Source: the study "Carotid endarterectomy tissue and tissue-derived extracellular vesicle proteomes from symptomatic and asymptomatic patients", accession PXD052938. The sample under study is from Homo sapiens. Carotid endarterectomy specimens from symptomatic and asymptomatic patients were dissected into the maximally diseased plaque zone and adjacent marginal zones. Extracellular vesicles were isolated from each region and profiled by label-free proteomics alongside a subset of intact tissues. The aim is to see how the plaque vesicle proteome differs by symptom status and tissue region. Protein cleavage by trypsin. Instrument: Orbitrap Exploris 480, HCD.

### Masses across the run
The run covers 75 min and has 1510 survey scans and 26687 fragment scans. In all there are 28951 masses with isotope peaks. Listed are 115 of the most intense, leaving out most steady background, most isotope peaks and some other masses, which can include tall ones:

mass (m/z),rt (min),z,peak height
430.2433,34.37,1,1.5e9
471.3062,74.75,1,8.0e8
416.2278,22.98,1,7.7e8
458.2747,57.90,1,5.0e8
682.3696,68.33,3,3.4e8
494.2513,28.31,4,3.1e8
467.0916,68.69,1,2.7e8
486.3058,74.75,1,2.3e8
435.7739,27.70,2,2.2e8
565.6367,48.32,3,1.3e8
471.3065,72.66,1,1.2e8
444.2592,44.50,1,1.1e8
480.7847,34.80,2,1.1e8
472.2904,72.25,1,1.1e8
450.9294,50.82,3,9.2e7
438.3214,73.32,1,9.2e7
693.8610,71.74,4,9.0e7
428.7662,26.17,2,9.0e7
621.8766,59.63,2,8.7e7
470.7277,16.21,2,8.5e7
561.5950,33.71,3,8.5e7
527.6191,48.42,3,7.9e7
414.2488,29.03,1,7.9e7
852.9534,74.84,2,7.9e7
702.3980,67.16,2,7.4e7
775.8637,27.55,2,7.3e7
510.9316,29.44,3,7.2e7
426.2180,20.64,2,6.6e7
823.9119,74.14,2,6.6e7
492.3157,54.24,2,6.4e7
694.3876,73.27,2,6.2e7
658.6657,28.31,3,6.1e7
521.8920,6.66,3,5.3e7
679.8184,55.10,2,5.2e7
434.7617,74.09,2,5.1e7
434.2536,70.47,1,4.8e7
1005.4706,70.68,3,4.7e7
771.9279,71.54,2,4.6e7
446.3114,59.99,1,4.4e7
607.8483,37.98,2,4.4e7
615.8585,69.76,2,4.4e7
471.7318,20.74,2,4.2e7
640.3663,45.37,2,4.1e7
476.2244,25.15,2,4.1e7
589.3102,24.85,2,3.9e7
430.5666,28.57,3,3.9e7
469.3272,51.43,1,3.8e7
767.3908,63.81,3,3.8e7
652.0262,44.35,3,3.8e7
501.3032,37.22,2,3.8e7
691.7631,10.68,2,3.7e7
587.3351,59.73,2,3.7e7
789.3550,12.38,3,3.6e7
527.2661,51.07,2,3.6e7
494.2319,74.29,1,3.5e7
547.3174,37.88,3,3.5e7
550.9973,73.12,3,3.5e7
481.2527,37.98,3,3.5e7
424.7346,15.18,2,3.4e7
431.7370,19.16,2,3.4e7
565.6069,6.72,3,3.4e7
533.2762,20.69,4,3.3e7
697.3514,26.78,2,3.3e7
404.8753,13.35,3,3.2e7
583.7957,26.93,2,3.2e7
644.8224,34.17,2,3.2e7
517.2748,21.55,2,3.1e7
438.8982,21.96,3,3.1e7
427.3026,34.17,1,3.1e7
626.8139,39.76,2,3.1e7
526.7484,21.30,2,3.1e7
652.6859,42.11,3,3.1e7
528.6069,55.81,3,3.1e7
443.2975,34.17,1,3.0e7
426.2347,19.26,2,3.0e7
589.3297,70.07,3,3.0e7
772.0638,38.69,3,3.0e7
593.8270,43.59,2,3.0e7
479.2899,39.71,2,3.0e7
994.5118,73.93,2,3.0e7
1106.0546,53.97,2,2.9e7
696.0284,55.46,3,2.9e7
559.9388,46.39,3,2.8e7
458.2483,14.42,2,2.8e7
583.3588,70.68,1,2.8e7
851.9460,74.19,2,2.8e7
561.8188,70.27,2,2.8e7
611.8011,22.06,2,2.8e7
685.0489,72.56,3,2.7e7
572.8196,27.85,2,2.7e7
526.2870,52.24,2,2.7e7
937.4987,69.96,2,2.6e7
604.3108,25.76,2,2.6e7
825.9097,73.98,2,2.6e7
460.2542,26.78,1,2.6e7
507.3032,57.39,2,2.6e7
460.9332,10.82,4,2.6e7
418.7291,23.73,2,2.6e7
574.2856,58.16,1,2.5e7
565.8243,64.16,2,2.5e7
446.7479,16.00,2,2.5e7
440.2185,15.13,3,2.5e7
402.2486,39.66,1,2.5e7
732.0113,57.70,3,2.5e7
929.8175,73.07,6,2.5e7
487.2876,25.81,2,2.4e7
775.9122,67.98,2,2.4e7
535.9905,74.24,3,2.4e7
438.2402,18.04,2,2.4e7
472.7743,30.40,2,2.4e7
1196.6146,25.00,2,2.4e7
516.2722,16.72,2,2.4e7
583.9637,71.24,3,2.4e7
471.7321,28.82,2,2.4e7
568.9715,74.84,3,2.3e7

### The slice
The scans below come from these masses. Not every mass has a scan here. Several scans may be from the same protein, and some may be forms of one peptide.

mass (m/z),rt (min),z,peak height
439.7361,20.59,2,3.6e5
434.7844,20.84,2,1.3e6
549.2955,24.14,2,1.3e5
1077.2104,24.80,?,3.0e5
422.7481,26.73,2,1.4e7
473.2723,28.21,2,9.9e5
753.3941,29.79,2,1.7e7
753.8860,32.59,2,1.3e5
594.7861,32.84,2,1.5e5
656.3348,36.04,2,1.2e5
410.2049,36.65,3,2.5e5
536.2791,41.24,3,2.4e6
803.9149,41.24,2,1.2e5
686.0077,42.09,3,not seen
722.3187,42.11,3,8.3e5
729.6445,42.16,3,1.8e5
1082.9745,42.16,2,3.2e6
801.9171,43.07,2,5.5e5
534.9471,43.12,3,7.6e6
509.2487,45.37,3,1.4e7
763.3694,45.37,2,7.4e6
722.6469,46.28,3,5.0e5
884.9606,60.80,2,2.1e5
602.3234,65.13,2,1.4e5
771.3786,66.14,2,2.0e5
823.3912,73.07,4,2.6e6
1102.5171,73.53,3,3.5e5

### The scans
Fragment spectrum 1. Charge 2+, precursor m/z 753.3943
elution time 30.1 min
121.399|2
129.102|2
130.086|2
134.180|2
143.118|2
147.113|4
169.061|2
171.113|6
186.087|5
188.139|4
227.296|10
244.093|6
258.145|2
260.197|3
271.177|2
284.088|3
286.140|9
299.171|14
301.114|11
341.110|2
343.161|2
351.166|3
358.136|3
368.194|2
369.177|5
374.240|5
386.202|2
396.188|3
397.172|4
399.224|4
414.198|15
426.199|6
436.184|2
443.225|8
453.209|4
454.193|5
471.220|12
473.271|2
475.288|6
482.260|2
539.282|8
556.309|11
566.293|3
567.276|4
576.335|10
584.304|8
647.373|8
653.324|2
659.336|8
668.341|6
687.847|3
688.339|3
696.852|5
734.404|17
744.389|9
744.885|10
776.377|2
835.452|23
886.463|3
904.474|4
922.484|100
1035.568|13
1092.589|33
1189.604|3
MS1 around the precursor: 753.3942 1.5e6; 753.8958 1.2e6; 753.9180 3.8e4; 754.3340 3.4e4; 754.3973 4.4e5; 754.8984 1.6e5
Leading candidate: IGQDGISTSATTNLK
P(correct): 0.99
Lower-ranked matches: none
Source protein: Apolipoprotein B-100 (APOB, P04114)
What each peak is: y1 147.113; y2 260.197; y3 374.240; y4 475.288; y5 576.335; y6 647.373; y7 734.404; y8 835.452; y9 922.484; y10 1035.568; y11 1092.589; y13^2 668.341; y14^2 696.852; b2 171.113; b3 299.171; b4 414.198; b5 471.220; b6 584.304; y1-H2O 129.102; y1-NH3 130.086; y9-H2O 904.474; y12-H2O 1189.604; y13-H2O^2 659.336; y14-H2O^2 687.847; y14-NH3^2 688.339; b4-H2O 396.188; b4-NH3 397.172; b5-H2O 453.209; b5-NH3 454.193; b6-H2O 566.293; b6-NH3 567.276; b7-H2O 653.324; a2 143.118; a3 271.177; a4 386.202; a5 443.225; a6 556.309; precursor-H2O^2 744.389; precursor-NH3^2 744.885; internal GQ 186.087; internal QD 244.093; internal GIS 258.145; internal DGI 286.140; internal GQD 301.114; internal GQDG 358.136

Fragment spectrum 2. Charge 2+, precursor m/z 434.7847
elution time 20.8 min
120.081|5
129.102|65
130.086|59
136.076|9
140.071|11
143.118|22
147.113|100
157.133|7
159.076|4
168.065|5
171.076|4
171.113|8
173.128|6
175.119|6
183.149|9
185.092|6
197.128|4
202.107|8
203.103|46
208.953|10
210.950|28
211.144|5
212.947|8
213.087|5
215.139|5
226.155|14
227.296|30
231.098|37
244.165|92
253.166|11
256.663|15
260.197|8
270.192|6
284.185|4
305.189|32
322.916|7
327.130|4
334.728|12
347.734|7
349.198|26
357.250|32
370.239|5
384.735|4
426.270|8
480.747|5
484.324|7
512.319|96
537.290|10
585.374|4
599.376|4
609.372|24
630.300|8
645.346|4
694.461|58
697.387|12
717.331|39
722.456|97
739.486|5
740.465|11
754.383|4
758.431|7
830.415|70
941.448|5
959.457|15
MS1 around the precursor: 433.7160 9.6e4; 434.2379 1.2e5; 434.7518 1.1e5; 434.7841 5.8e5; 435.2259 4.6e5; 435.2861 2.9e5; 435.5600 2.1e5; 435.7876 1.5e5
Leading candidate: LRLEPLK
P(correct): 0.90
Lower-ranked matches: none
Source protein: Apolipoprotein B-100 (APOB, P04114)
What each peak is: y1 147.113; y2 260.197; y3 357.250; y5 599.376; b2 270.192; b4 512.319; b4^2 256.663; b5 609.372; b5^2 305.189; b6 722.456; y1-H2O 129.102; y1-NH3 130.086; b2-NH3 253.166; a4 484.324; a6 694.461; precursor-NH3^2 426.270

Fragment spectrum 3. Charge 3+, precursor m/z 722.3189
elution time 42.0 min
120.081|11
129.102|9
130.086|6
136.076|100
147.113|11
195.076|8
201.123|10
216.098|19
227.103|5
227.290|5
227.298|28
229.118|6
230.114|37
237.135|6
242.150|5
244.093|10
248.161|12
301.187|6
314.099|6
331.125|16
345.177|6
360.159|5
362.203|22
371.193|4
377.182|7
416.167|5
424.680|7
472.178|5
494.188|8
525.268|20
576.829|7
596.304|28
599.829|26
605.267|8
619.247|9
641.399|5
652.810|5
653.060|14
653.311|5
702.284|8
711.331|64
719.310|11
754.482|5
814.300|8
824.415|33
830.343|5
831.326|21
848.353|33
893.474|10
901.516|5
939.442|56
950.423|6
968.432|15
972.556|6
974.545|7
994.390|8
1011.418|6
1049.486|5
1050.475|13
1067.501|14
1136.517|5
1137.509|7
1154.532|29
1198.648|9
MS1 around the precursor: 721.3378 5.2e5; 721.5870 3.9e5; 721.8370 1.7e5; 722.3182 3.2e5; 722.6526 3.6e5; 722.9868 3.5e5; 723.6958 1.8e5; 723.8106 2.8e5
Leading candidate: TQFNNNEYSQDLDAYNTK
P(correct): 0.99
Lower-ranked matches: none
Source protein: Apolipoprotein B-100 (APOB, P04114)
What each peak is: y1 147.113; y2 248.161; y3 362.203; y4 525.268; y5 596.304; y6 711.331; y7 824.415; y8 939.442; y9 1067.501; y10 1154.532; b2 230.114; b3 377.182; b5 605.267; b6 719.310; b7 848.353; b8 1011.418; y1-H2O 129.102; y1-NH3 130.086; y3-NH3 345.177; y9-H2O 1049.486; y9-NH3 1050.475; y10-H2O 1136.517; y10-NH3 1137.509; b3-NH3 360.159; b6-NH3 702.284; b7-H2O 830.343; b7-NH3 831.326; b8-NH3 994.390; internal DL-CO 201.123; internal SQ 216.098; internal DL 229.118; internal NE 244.093; internal SQD 331.125; internal NNNE 472.178; internal NEYS 494.188; imm(F) 120.081; imm(Y) 136.076

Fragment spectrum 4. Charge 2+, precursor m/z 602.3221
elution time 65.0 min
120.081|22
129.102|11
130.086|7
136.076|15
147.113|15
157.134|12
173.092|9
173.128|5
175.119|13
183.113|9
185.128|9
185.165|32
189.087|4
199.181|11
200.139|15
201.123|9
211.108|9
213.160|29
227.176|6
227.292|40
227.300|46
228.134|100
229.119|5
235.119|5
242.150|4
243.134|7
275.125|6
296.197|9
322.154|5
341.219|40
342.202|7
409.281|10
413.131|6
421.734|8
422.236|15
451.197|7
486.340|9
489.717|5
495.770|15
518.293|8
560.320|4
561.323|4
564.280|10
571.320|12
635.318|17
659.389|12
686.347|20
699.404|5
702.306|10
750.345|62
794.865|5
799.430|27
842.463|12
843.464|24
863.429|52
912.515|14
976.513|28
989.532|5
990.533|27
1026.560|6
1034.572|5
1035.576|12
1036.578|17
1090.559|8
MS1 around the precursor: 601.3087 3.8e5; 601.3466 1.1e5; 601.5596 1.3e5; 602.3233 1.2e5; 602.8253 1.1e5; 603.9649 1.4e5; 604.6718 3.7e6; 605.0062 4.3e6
Leading candidate: INIIDALEM[Oxidation]R
P(correct): 0.99
Lower-ranked matches: none
Source protein: Apolipoprotein B-100 (APOB, P04114)
What each peak is: y1 175.119; y2 322.154; y3 451.197; y4 564.280; y5 635.318; y6 750.345; y7 863.429; y8 976.513; y9 1090.559; b2 228.134; b3 341.219; y5-CH4SO 571.320; y6-CH4SO 686.347; y7-CH4SO 799.430; y8-CH4SO 912.515; y9-CH4SO 1026.560; b2-NH3 211.108; a2 200.139; internal IID 342.202

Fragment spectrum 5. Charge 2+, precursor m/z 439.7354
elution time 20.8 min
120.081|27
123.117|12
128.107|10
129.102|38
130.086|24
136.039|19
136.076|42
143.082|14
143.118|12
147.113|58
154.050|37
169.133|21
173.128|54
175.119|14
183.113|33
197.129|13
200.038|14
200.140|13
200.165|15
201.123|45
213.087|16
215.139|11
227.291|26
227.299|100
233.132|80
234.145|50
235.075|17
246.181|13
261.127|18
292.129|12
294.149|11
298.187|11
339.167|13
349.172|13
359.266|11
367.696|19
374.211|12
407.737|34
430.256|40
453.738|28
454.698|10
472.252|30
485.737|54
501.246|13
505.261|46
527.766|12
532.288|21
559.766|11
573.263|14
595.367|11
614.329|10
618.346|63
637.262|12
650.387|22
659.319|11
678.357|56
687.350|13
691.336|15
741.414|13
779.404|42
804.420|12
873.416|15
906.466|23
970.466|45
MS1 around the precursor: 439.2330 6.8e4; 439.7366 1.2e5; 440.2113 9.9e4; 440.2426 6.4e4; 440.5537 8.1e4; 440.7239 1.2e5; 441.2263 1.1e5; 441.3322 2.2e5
Leading candidate: M[Oxidation]ILGVDSK
P(correct): 0.99
Lower-ranked matches: none
Source protein: Apolipoprotein B-100 (APOB, P04114)
What each peak is: y1 147.113; y2 234.145; y3 349.172; y5 505.261; y6 618.346; b2 261.127; b3 374.211; y1-H2O 129.102; y1-NH3 130.086; b2-CH4SO 197.129; a2 233.132; precursor-CH4SO^2 407.737

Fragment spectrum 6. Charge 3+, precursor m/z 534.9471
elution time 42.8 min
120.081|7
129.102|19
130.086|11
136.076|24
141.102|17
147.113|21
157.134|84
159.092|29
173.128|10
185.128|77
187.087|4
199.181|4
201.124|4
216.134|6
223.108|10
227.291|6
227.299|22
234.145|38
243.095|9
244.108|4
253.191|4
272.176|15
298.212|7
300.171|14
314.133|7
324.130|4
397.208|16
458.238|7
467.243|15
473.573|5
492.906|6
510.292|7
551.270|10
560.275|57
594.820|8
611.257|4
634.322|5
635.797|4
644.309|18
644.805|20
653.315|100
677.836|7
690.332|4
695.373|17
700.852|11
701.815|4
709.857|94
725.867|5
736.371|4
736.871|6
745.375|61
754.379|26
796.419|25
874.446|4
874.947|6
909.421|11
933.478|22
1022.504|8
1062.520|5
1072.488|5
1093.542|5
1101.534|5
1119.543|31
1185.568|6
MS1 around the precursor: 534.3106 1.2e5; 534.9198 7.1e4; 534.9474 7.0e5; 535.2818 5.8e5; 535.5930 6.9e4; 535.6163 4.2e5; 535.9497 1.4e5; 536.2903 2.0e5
Leading candidate: LALWGEHTGQLYSK
P(correct): 0.99
Lower-ranked matches: none
Source protein: Apolipoprotein B-100 (APOB, P04114)
What each peak is: y1 147.113; y2 234.145; y3 397.208; y4 510.292; y6 695.373; y7 796.419; y8 933.478; y8^2 467.243; y9 1062.520; y10 1119.543; y10^2 560.275; y11^2 653.315; y12^2 709.857; y12^3 473.573; y13^2 745.375; b2 185.128; b3 298.212; b10 1093.542; y1-H2O 129.102; y1-NH3 130.086; y2-H2O 216.134; y8-H2O^2 458.238; y10-H2O 1101.534; y10-H2O^2 551.270; y11-H2O^2 644.309; y11-NH3^2 644.805; y12-H2O^2 700.852; y13-H2O^2 736.371; a2 157.134; internal WG 244.108; internal LW-CO 272.176; internal LW 300.171; internal GEH 324.130; imm(Y) 136.076; imm(W) 159.092; y13-H2O^2+i 736.871

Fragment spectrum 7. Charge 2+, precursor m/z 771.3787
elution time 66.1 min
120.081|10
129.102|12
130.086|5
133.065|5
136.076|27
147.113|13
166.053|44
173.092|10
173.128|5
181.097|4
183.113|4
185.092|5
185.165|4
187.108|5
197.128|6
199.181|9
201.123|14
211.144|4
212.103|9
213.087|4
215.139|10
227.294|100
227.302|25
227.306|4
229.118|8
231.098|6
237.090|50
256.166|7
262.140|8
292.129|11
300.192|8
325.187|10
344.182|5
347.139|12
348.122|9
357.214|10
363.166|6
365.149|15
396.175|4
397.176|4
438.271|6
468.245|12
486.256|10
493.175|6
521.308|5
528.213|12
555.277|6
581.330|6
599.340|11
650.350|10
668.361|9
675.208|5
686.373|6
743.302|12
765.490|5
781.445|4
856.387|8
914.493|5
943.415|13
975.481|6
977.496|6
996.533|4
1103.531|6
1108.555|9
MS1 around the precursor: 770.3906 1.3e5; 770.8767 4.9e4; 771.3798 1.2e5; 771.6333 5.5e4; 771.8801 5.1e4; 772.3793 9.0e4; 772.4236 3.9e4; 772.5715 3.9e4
Leading candidate: AALTELSLGSAYQAM[Oxidation]
P(correct): 0.99
Lower-ranked matches: none
Source protein: Apolipoprotein B-100 (APOB, P04114)
What each peak is: y1 166.053; y2 237.090; y3 365.149; y4 528.213; y7 743.302; y8 856.387; y9 943.415; b3 256.166; b4 357.214; b5 486.256; b6 599.340; b7 686.373; y2-CH4SO 173.092; y3-H2O 347.139; y3-NH3 348.122; b5-H2O 468.245; b6-H2O 581.330; b7-H2O 668.361; b8-H2O 781.445; b11-H2O 996.533; internal LTE 344.182; internal AYQ 363.166; imm(Y) 136.076

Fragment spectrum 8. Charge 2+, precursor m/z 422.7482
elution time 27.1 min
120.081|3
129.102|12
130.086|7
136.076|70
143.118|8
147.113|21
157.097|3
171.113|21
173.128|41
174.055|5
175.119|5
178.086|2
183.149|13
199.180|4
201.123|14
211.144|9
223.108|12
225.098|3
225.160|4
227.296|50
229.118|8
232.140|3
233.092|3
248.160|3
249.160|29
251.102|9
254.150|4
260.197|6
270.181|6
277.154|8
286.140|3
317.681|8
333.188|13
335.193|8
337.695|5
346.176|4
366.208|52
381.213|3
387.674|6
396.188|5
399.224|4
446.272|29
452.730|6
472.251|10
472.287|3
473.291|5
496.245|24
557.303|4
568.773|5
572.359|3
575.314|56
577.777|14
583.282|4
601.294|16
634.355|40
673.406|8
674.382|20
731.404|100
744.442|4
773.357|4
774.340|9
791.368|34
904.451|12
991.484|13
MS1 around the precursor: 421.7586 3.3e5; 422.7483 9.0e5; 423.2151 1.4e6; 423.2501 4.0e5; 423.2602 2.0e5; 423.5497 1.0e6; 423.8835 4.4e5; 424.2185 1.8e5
Leading candidate: IGVELTGR
P(correct): 0.99
Lower-ranked matches: none
Source protein: Apolipoprotein B-100 (APOB, P04114)
What each peak is: y1 175.119; y2 232.140; y3 333.188; y4 446.272; y5 575.314; y6 674.382; y6^2 337.695; y7 731.404; y7^2 366.208; b2 171.113; b3 270.181; b4 399.224; y5-H2O 557.303; b4-H2O 381.213; a2 143.118; internal GVE 286.140

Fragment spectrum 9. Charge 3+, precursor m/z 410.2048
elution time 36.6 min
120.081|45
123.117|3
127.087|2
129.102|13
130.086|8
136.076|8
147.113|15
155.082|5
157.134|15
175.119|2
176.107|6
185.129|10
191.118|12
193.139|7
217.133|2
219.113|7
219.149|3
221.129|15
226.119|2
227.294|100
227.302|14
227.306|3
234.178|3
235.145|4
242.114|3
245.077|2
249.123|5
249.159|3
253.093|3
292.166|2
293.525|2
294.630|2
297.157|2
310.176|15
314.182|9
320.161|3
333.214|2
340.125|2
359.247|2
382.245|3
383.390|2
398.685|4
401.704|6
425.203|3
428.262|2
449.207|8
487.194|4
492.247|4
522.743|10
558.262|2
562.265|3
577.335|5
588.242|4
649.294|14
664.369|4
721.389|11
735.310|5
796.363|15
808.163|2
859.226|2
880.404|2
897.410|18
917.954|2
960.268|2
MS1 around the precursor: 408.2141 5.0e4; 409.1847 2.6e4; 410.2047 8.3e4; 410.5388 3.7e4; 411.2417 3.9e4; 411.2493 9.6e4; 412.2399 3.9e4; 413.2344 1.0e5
Leading candidate: LAFTFSHDYK
P(correct): 0.99
Lower-ranked matches: none
Source protein: Apolipoprotein B-100 (APOB, P04114)
What each peak is: y1 147.113; y2 310.176; y3 425.203; y4 562.265; y5 649.294; y6 796.363; y6^2 398.685; y7 897.410; y7^2 449.207; y8^2 522.743; y9^2 558.262; b2 185.129; y1-H2O 129.102; y1-NH3 130.086; y2-H2O 292.166; a2 157.134; internal AF-CO 191.118; internal AF 219.113; internal FT-CO 221.129; internal FT 249.123; internal HD 253.093; internal AFT 320.161; internal SHD 340.125; internal FSHD 487.194; imm(F) 120.081; imm(Y) 136.076

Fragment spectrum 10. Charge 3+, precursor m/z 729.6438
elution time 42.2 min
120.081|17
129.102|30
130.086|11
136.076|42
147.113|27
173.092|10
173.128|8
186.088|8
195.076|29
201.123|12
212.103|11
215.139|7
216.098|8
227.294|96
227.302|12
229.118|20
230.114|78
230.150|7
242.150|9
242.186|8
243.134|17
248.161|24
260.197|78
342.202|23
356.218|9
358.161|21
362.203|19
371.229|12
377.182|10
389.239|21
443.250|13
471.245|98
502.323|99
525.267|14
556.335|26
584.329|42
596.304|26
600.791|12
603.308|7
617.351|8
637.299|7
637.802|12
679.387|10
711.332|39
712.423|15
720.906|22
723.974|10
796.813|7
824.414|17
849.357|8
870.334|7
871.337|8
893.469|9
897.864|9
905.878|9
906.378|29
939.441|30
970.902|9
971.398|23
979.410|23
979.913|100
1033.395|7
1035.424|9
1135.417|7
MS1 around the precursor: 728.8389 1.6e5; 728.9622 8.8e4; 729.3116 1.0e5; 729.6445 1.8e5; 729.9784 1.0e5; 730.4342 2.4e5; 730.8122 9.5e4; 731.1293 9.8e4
Compared with scan 3, the neutral mass is about 21.97 Da heavier. Recurring here: scan 3's y1, y2, y3, y4, y5, y6, y7 and y8. Moved by the same mass: that scan's b7 to 870.334, b8 to 1033.395.
Leading candidate: TQFNNNEYSQDLDAYNTK with a sodium ion in place of a proton (+21.982 Da); the site is not settled
P(correct): 0.90
Lower-ranked matches: none
Source protein: Apolipoprotein B-100 (APOB, P04114)
What each peak is: y1 147.113; y2 248.161; y3 362.203; y4 525.267; y5 596.304; y6 711.332; y7 824.414; y8 939.441; y15^2 905.878; y16^2 979.410; b2 230.114; b3 377.182; b7 870.334; b8 1033.395; y1-H2O 129.102; y1-NH3 130.086; y2-H2O 230.150; y3-NH3^2 173.092; y16-NH3^2 970.902; b2-H2O 212.103; precursor-NH3^3 723.974; imm(F) 120.081; imm(Y) 136.076

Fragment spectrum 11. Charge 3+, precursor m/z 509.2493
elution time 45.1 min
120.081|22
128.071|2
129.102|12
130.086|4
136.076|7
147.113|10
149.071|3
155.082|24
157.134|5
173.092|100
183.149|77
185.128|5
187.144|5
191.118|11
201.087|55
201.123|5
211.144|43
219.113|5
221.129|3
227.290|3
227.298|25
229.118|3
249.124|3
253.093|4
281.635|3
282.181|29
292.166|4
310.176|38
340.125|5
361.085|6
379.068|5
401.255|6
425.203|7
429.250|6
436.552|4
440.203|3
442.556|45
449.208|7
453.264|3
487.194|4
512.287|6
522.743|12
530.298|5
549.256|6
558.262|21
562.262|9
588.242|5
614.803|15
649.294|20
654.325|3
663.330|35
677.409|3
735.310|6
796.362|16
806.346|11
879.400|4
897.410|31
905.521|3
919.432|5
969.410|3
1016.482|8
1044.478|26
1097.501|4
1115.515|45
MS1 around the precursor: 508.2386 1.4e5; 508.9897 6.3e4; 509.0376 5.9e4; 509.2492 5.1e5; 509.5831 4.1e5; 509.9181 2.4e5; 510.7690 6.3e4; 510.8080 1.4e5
Compared with scan 9, this peptide measures about 297.13 Da heavier. Shared peaks include that scan's y3, y4, y5, y6, y7, y7^2, y8^2 and y9^2.
Leading candidate: AEPLAFTFSHDYK
P(correct): 0.99
Lower-ranked matches: none
Source protein: Apolipoprotein B-100 (APOB, P04114)
What each peak is: y1 147.113; y2 310.176; y3 425.203; y4 562.262; y4^2 281.635; y5 649.294; y6 796.362; y7 897.410; y7^2 449.208; y8 1044.478; y8^2 522.743; y9 1115.515; y9^2 558.262; y10^2 614.803; y11^2 663.330; y11^3 442.556; b2 201.087; y1-H2O 129.102; y1-NH3 130.086; y2-H2O 292.166; y7-H2O 879.400; y7-H2O^2 440.203; y9-H2O 1097.501; y9-H2O^2 549.256; y11-H2O^2 654.325; a2 173.092; internal LA-CO 157.134; internal PL-CO 183.149; internal LA 185.128; internal AF-CO 191.118; internal PL 211.144; internal AF 219.113; internal FT-CO 221.129; internal FT 249.124; internal HD 253.093; internal PLA 282.181; internal SHD 340.125; internal PLAF 429.250; internal FSHD 487.194; internal PLAFT 530.298; imm(F) 120.081; imm(Y) 136.076

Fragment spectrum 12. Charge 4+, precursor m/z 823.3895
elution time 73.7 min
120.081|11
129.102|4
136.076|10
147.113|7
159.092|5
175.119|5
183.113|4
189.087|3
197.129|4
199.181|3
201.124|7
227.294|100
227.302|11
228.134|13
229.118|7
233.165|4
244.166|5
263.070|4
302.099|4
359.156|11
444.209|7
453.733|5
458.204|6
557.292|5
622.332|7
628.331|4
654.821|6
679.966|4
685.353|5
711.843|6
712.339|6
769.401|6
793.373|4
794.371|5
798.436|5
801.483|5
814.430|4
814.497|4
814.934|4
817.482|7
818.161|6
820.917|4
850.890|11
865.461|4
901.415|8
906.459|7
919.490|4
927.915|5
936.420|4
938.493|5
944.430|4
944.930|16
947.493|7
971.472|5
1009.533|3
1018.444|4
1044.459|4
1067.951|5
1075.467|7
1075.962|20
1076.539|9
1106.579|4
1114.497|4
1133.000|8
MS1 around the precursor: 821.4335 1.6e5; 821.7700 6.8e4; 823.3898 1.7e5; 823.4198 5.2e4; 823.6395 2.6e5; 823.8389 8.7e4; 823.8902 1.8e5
Leading candidate: LNTDIAGLASAIDM[Oxidation]STN[Deamidated]YNSDSLHFSNVFR
P(correct): 0.90
Lower-ranked matches: LNTDIAGLASAIDM[Oxidation]STNYN[Deamidated]SDSLHFSNVFR, 0.05
The doubt is over which residue is modified.
Source protein: Apolipoprotein B-100 (APOB, P04114)
What each peak is, assuming the first: y1 175.119; y5 622.332; y6 769.401; y7 906.459; y7^2 453.733; y9 1106.579; y11^2 654.821; y12^2 711.843; y13^2 793.373; y14^2 850.890; y15^2 901.415; y16^2 944.930; y17^2 1018.444; y18^2 1075.962; b2 228.134; b4 444.209; b5 557.292; b6 628.331; b7 685.353; b8 798.436; y16-NH3^2 936.420; b10-H2O 938.493; b11-H2O 1009.533; imm(F) 120.081; imm(Y) 136.076; y12^2+i 712.339

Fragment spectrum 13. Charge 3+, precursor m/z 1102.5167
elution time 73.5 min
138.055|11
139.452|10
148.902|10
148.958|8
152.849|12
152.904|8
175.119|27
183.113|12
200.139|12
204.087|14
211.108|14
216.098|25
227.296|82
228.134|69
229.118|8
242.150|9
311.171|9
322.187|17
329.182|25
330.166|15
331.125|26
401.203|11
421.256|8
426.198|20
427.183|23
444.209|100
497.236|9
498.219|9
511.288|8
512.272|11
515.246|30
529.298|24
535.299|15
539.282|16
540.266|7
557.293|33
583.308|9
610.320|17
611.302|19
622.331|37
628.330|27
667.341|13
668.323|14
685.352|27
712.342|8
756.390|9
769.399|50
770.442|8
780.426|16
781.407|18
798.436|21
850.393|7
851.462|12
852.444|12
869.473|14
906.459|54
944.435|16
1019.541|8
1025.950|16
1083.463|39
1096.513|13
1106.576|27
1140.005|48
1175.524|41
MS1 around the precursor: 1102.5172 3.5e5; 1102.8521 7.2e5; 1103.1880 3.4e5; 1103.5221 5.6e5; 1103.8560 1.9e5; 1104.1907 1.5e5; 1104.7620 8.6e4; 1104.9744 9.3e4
Leading candidate: not identified

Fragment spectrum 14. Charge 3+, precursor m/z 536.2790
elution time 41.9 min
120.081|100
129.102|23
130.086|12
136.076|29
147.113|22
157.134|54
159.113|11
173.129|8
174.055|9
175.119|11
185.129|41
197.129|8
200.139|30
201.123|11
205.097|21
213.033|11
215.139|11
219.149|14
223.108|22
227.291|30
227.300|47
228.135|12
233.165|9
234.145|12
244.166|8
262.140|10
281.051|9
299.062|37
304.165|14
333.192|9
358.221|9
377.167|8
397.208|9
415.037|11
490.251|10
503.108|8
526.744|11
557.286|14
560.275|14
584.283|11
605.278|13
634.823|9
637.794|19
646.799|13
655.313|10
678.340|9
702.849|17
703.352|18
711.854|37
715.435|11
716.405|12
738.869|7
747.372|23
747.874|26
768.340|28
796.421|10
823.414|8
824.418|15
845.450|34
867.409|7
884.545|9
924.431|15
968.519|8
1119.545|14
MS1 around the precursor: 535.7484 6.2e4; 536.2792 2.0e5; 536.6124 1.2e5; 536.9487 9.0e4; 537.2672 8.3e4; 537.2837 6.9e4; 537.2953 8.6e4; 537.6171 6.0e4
Compared with scan 6, the neutral mass is about 4.00 Da heavier. The peaks in common include that scan's b2, y1, y2, y3, y7, y10 and y10^2. Moved by the same mass, divided by the ion's charge: scan 6's y11^2 to 655.313, y12^2 to 711.854, y13^2 to 747.372.
Leading candidate: LALW[Trp->Kynurenin]GEHTGQLYSK
P(correct): 0.90
Lower-ranked matches: none
Source protein: Apolipoprotein B-100 (APOB, P04114)
What each peak is: y1 147.113; y2 234.145; y3 397.208; y7 796.421; y10 1119.545; y10^2 560.275; y11^2 655.313; y12^2 711.854; y13^2 747.372; b2 185.129; y1-H2O 129.102; y1-NH3 130.086; y6-NH3 678.340; y11-NH3^2 646.799; y12-H2O^2 702.849; a2 157.134; imm(Y) 136.076; y12-H2O^2+i 703.352; y13^2+i 747.874

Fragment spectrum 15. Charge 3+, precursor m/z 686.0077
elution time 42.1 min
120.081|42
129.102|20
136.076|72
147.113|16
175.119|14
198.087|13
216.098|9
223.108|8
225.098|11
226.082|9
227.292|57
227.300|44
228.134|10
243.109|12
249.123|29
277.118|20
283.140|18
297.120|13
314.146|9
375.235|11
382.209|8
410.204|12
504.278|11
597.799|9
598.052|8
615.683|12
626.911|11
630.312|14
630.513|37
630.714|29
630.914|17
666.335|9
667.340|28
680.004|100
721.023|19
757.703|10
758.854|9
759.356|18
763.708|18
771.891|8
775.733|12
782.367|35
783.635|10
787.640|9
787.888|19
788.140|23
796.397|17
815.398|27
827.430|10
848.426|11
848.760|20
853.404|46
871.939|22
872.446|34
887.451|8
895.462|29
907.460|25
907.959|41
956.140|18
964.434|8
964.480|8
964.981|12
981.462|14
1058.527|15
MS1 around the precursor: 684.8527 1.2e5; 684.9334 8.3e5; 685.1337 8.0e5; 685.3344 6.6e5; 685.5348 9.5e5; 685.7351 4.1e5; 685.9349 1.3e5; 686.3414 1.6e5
Leading candidate: QNALLRSEYQADYESLR
P(correct): 0.99
Lower-ranked matches: none
Source protein: Apolipoprotein B-100 (APOB, P04114)
What each peak is: y1 175.119; y3 375.235; y4 504.278; y5 667.340; y6 782.367; y7 853.404; y8 981.462; y12^2 758.854; y13^2 815.398; y14^2 871.939; y15^2 907.460; y16^2 964.480; b2 243.109; b3 314.146; y8-NH3 964.434; b2-H2O 225.098; b2-NH3 226.082; b3-NH3 297.120; b4-NH3 410.204; b8-NH3 895.462; b9-NH3 1058.527; precursor-H2O^3 680.004; imm(Y) 136.076; y14^2+i 872.446; y15^2+i 907.959; y16^2+i 964.981

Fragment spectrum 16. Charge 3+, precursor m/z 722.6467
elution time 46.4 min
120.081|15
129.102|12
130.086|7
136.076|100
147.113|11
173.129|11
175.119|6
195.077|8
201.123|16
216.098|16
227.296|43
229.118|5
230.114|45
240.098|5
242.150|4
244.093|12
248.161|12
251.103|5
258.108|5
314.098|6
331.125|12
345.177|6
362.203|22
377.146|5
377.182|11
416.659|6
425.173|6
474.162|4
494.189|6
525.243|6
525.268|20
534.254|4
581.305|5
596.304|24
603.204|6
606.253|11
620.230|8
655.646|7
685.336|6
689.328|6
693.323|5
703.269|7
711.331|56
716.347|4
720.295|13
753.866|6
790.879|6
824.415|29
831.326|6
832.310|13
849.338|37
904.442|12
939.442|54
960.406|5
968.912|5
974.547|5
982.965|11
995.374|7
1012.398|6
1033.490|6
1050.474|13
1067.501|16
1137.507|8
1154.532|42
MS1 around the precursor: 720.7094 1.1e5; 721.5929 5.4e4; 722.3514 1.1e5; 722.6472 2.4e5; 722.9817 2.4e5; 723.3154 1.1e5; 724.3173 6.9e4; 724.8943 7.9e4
Against scan 3, the neutral mass is about 0.98 Da heavier. Shared peaks include that scan's y3, y4, y5, y6, y7, y8, y9 and y10. Moved by the same mass: that scan's b5 to 606.253, b6 to 720.295, b7 to 849.338, b8 to 1012.398.
Leading candidate: TQFN[Deamidated]NNEYSQDLDAYNTK
P(correct): 0.60
Lower-ranked matches: TQFNN[Deamidated]NEYSQDLDAYNTK, 0.35
The doubt is over which residue is modified.
Source protein: Apolipoprotein B-100 (APOB, P04114)
What each peak is, assuming the first: y1 147.113; y2 248.161; y3 362.203; y4 525.268; y5 596.304; y6 711.331; y7 824.415; y8 939.442; y9 1067.501; y9^2 534.254; y10 1154.532; y16^2 968.912; b2 230.114; b3 377.182; b5 606.253; b6 720.295; b7 849.338; b8 1012.398; y1-H2O 129.102; y1-NH3 130.086; y3-NH3 345.177; y6-H2O 693.323; y9-NH3 1050.474; y9-H2O^2 525.243; y10-NH3 1137.507; y16-NH3^2 960.406; b6-NH3 703.269; b7-H2O 831.326; b7-NH3 832.310; b8-NH3 995.374; internal DL-CO 201.123; internal SQ 216.098; internal DL 229.118; internal NE 244.093; internal YS 251.103; internal SQD 331.125; internal FN[Deamidated]N 377.146; internal NEYS 494.189; imm(F) 120.081; imm(Y) 136.076

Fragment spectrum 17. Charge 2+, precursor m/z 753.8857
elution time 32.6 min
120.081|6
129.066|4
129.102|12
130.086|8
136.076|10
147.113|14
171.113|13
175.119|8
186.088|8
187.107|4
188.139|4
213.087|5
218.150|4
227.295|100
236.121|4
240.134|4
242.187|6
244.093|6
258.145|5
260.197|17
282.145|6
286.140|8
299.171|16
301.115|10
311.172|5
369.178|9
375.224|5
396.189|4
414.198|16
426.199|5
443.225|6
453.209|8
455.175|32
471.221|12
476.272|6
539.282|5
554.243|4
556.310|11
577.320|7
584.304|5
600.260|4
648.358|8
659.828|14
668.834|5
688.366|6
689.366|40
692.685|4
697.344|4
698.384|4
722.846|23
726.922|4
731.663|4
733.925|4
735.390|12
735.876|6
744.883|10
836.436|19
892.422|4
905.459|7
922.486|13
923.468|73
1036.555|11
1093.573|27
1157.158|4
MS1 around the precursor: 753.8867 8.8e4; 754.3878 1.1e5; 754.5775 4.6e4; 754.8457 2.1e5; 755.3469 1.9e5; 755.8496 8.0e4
Against scan 1, this peptide measures about 0.98 Da heavier. The peaks in common include that scan's b2, b3, b4, b5, b6, y1 and y2. Shifted by that mass: scan 1's y3 to 375.224, y4 to 476.272, y5 to 577.320, y6 to 648.358, y7 to 735.390.
Leading candidate: IGQDGISTSATTN[Deamidated]LK
P(correct): 0.99
Lower-ranked matches: none
Source protein: Apolipoprotein B-100 (APOB, P04114)
What each peak is: y1 147.113; y2 260.197; y3 375.224; y4 476.272; y5 577.320; y6 648.358; y7 735.390; y8 836.436; y9 923.468; y10 1036.555; y11 1093.573; y13^2 668.834; y14^2 697.344; b2 171.113; b3 299.171; b4 414.198; b5 471.221; b6 584.304; y1-H2O 129.102; y1-NH3 130.086; y2-H2O 242.187; y9-H2O 905.459; y13-H2O^2 659.828; b3-NH3 282.145; b4-H2O 396.189; b5-H2O 453.209; a5 443.225; a6 556.310; precursor-H2O^2 744.883; internal GQ 186.088; internal GIS-H2O 240.134; internal QD 244.093; internal GIS 258.145; internal DGI 286.140; internal GQD 301.115

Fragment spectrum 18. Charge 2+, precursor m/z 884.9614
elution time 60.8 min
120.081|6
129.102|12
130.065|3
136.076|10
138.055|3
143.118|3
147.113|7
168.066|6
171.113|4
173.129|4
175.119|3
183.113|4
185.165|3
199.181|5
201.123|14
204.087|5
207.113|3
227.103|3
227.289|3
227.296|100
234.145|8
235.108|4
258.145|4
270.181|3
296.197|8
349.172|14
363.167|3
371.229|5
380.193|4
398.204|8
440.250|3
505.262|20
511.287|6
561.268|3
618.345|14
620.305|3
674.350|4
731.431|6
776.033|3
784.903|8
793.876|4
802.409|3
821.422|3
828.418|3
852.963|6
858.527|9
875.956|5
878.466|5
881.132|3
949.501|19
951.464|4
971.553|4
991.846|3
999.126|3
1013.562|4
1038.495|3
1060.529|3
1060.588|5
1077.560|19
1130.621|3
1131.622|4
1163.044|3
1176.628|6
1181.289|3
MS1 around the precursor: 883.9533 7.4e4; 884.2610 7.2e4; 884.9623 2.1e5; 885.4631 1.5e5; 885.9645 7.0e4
Compared with scan 5, this peptide measures about 890.45 Da heavier. Recurring here: scan 5's y1, y2, y3, y5 and y6.
Leading candidate: LSLGSAYQAM[Oxidation]ILGVDSK
P(correct): 0.99
Lower-ranked matches: none
Source protein: Apolipoprotein B-100 (APOB, P04114)
What each peak is: y1 147.113; y2 234.145; y3 349.172; y5 505.262; y6 618.345; y7 731.431; y8 878.466; y9 949.501; y10 1077.560; y15^2 784.903; y16^2 828.418; b2 201.123; b4 371.229; b10 1038.495; y1-H2O 129.102; y10-CH4SO 1013.562; y10-NH3 1060.529; y11-CH4SO 1176.628; b2-H2O 183.113; b3-H2O 296.197; b5-H2O 440.250; b6-H2O 511.287; b7-H2O 674.350; b8-H2O 802.409; a2 173.129; precursor-CH4SO^2 852.963; precursor-H2O^2 875.956; internal LG-CO 143.118; internal LG 171.113; internal AY-CO 207.113; internal AY 235.108; internal SLG 258.145; internal LGV 270.181; internal AYQ 363.167; imm(Y) 136.076

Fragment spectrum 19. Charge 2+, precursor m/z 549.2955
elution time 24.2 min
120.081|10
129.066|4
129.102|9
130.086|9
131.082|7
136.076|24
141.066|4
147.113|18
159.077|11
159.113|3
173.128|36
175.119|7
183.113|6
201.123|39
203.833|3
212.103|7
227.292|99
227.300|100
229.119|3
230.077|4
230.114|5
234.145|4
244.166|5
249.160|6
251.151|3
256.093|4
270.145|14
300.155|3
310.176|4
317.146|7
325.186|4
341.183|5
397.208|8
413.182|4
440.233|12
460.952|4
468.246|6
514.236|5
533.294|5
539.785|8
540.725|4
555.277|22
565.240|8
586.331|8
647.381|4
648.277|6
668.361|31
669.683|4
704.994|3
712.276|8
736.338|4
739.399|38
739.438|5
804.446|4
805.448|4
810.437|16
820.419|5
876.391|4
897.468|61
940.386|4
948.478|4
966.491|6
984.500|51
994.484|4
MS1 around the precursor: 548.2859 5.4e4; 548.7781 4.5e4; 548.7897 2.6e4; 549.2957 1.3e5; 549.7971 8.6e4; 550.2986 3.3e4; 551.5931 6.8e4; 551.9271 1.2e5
Leading candidate: ISSAALSASYK
P(correct): 0.99
Lower-ranked matches: none
Source protein: Apolipoprotein B-100 (APOB, P04114)
What each peak is: y1 147.113; y2 310.176; y3 397.208; y4 468.246; y5 555.277; y6 668.361; y7 739.399; y8 810.437; y9 897.468; y10 984.500; b2 201.123; y1-H2O 129.102; y1-NH3 130.086; y9-H2O^2 440.233; y10-H2O 966.491; b2-H2O 183.113; b3-H2O 270.145; b4-H2O 341.183; a2 173.128; internal SA-CO 131.082; internal SA-H2O 141.066; internal SA 159.077; internal SAA-H2O 212.103; internal SAA 230.114; internal SSAA 317.146; imm(Y) 136.076

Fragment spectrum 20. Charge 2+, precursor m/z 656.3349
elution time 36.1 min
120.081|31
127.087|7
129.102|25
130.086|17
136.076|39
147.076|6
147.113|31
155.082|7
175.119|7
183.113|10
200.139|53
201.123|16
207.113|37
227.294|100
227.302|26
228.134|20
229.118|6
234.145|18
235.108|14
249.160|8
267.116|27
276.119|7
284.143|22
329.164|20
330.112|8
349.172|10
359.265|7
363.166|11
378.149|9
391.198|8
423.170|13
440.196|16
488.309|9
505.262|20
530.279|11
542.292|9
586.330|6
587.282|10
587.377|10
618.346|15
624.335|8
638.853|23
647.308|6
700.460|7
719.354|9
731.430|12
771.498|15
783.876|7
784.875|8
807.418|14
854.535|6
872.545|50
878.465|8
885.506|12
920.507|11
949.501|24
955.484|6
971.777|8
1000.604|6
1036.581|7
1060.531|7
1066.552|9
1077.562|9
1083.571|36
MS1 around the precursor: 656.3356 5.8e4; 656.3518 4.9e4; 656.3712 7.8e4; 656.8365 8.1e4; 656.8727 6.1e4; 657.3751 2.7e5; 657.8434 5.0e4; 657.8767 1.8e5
Compared with scan 5, the neutral mass is about 433.20 Da heavier. Shared peaks include that scan's y1, y2, y3, y5 and y6.
Leading candidate: AYQAM[Oxidation]ILGVDSK
P(correct): 0.99
Lower-ranked matches: none
Source protein: Apolipoprotein B-100 (APOB, P04114)
What each peak is: y1 147.113; y2 234.145; y3 349.172; y5 505.262; y6 618.346; y7 731.430; y8 878.465; y9 949.501; y10 1077.562; b2 235.108; b3 363.166; y1-H2O 129.102; y1-NH3 130.086; y9-CH4SO 885.506; y10-H2O^2 530.279; a2 207.113; precursor-CH4SO^2 624.335; imm(Y) 136.076

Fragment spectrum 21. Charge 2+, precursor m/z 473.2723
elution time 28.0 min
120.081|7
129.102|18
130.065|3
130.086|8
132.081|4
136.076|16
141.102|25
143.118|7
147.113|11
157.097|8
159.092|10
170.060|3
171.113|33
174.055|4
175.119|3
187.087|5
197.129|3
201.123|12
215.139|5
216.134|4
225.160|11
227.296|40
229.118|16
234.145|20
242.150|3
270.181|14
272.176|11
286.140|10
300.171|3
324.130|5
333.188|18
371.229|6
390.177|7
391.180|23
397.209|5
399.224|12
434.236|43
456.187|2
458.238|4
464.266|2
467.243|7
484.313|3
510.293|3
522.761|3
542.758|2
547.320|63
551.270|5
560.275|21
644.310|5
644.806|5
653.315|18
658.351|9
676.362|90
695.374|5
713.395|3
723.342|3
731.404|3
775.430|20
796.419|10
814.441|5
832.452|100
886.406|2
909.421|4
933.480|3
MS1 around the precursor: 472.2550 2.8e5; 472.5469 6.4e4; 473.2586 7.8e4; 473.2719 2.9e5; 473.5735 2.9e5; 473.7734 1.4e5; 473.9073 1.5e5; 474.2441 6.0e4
Compared with scan 8, this peptide measures about 101.05 Da heavier. Shared peaks include that scan's b2, b3 and b4. Shifted by that mass: that scan's y2 to 333.188 (y3 here), y3 to 434.236 (y4 here), y4 to 547.320 (y5 here), y5 to 676.362 (y6 here), y6 to 775.430 (y7 here).
Leading candidate: IGVELTGRT
P(correct): 0.99
Lower-ranked matches: none
Source protein: Apolipoprotein B-100 (APOB, P04114)
What each peak is: y3 333.188; y4 434.236; y5 547.320; y6 676.362; y7 775.430; y8 832.452; b2 171.113; b3 270.181; b4 399.224; y6-H2O 658.351; y8-H2O 814.441; a2 143.118; a4 371.229; precursor-H2O^2 464.266; internal GV-CO 129.102; internal GV 157.097; internal LT-H2O 197.129; internal VE-CO 201.123; internal LT 215.139; internal VE 229.118; internal GVE 286.140

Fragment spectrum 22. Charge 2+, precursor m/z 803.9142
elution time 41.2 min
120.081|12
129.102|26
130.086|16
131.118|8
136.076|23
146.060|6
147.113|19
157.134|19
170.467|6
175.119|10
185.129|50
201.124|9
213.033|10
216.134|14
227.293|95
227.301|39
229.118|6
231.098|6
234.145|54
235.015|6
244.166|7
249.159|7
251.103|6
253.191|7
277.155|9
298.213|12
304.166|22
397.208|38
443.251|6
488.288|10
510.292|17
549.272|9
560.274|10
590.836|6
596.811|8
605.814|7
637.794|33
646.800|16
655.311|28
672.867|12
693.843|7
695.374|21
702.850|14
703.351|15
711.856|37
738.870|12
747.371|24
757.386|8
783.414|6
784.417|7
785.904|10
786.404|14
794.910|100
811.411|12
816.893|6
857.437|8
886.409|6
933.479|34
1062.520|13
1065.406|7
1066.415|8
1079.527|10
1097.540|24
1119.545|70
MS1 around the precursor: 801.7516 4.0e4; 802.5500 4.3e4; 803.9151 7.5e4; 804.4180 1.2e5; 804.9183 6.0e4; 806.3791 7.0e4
Same neutral mass as scan 14, in a different charge state. Shared peaks include that scan's y1, y2, y3, y10, y10^2, y11^2, y12^2 and y13^2.
Leading candidate: LALW[Trp->Kynurenin]GEHTGQLYSK
P(correct): 0.90
Lower-ranked matches: none
Source protein: Apolipoprotein B-100 (APOB, P04114)
What each peak is: y1 147.113; y2 234.145; y3 397.208; y4 510.292; y6 695.374; y8 933.479; y9 1062.520; y10 1119.545; y10^2 560.274; y11^2 655.311; y12^2 711.856; y13^2 747.371; b2 185.129; b3 298.213; b4 488.288; b7 811.411; b10 1097.540; b10^2 549.272; b11^2 605.814; y1-H2O 129.102; y1-NH3 130.086; y2-H2O 216.134; y11-NH3^2 646.800; y12-H2O^2 702.850; b10-H2O 1079.527; b11-H2O^2 596.811; a2 157.134; a7 783.414; precursor-H2O^2 794.910; internal LY-CO 249.159; internal YS 251.103; internal LY 277.155; internal LW[Trp->Kynurenin] 304.166; imm(Y) 136.076; y12-H2O^2+i 703.351

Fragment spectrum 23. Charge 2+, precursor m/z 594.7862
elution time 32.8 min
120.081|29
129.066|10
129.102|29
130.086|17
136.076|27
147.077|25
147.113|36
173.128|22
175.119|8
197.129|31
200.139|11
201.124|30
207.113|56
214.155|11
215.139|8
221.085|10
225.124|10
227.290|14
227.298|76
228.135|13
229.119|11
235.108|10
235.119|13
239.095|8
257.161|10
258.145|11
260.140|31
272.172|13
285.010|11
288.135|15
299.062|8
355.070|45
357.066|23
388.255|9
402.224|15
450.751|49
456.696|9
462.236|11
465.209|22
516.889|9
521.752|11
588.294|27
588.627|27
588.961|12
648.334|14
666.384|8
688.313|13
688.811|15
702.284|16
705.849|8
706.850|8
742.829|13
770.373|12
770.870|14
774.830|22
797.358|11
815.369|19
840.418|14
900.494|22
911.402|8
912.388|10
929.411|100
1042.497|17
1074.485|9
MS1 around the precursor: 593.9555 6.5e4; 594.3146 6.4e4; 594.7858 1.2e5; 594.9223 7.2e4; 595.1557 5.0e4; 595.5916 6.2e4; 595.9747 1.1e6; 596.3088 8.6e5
Leading candidate: FDHTNSLNIAG
P(correct): 0.70
Lower-ranked matches: another sequence or form, 0.30
Source protein: Apolipoprotein B-100 (APOB, P04114), if the peptide is right
What each peak is: y2 147.077; b6 702.284; b7 815.369; b8 929.411; b8^2 465.209; b9 1042.497; b9^2 521.752; y2-H2O 129.066; b7-H2O 797.358; b8-H2O 911.402; b8-NH3 912.388; b8-NH3^2 456.696; a2 235.108; imm(F) 120.081

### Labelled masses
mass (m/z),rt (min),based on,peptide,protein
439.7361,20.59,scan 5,M[Oxidation]ILGVDSK,APOB
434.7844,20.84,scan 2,LRLEPLK,APOB
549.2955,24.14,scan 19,ISSAALSASYK,APOB
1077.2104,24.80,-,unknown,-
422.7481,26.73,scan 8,IGVELTGR,APOB
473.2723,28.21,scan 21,IGVELTGRT,APOB
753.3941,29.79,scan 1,IGQDGISTSATTNLK,APOB
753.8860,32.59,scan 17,IGQDGISTSATTN[Deamidated]LK,APOB
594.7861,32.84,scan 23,FDHTNSLNIAG (uncertain),"APOB, if the peptide is right"
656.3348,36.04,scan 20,AYQAM[Oxidation]ILGVDSK,APOB
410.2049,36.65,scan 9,LAFTFSHDYK,APOB
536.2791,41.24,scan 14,LALW[Trp->Kynurenin]GEHTGQLYSK,APOB
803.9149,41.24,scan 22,LALW[Trp->Kynurenin]GEHTGQLYSK,APOB
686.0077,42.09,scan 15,QNALLRSEYQADYESLR,APOB
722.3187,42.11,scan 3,TQFNNNEYSQDLDAYNTK,APOB
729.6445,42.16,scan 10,TQFNNNEYSQDLDAYNTK with a sodium ion in place of a proton (+21.982 Da); the site is not settled,APOB
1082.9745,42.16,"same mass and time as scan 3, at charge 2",TQFNNNEYSQDLDAYNTK,APOB
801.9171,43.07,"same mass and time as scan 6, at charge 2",LALWGEHTGQLYSK,APOB
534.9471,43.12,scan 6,LALWGEHTGQLYSK,APOB
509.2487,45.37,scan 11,AEPLAFTFSHDYK,APOB
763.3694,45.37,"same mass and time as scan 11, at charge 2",AEPLAFTFSHDYK,APOB
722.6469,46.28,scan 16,TQFN[Deamidated]NNEYSQDLDAYNTK (site uncertain),APOB
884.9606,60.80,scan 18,LSLGSAYQAM[Oxidation]ILGVDSK,APOB
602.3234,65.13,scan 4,INIIDALEM[Oxidation]R,APOB
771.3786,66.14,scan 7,AALTELSLGSAYQAM[Oxidation],APOB
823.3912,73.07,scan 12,LNTDIAGLASAIDM[Oxidation]STN[Deamidated]YNSDSLHFSNVFR (site uncertain),APOB
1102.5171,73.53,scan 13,unknown,-

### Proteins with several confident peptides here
- Scans 1, 2, 3, 4, 5, 6, 7, 8, 9, 10, 11, 12, 14, 15, 16, 17, 18, 19, 20, 21 and 22: 16 peptides of Apolipoprotein B-100 (APOB, P04114). These scans cover residues 1594-1610, 1647-1661, 1703-1724, 1814-1820, 1842-1852, 1868-1897, 1917-1930, 1935-1947, 1985-2002, 2005-2013 and 2034-2043 of its 4563 residues. Scan 23 may belong here too.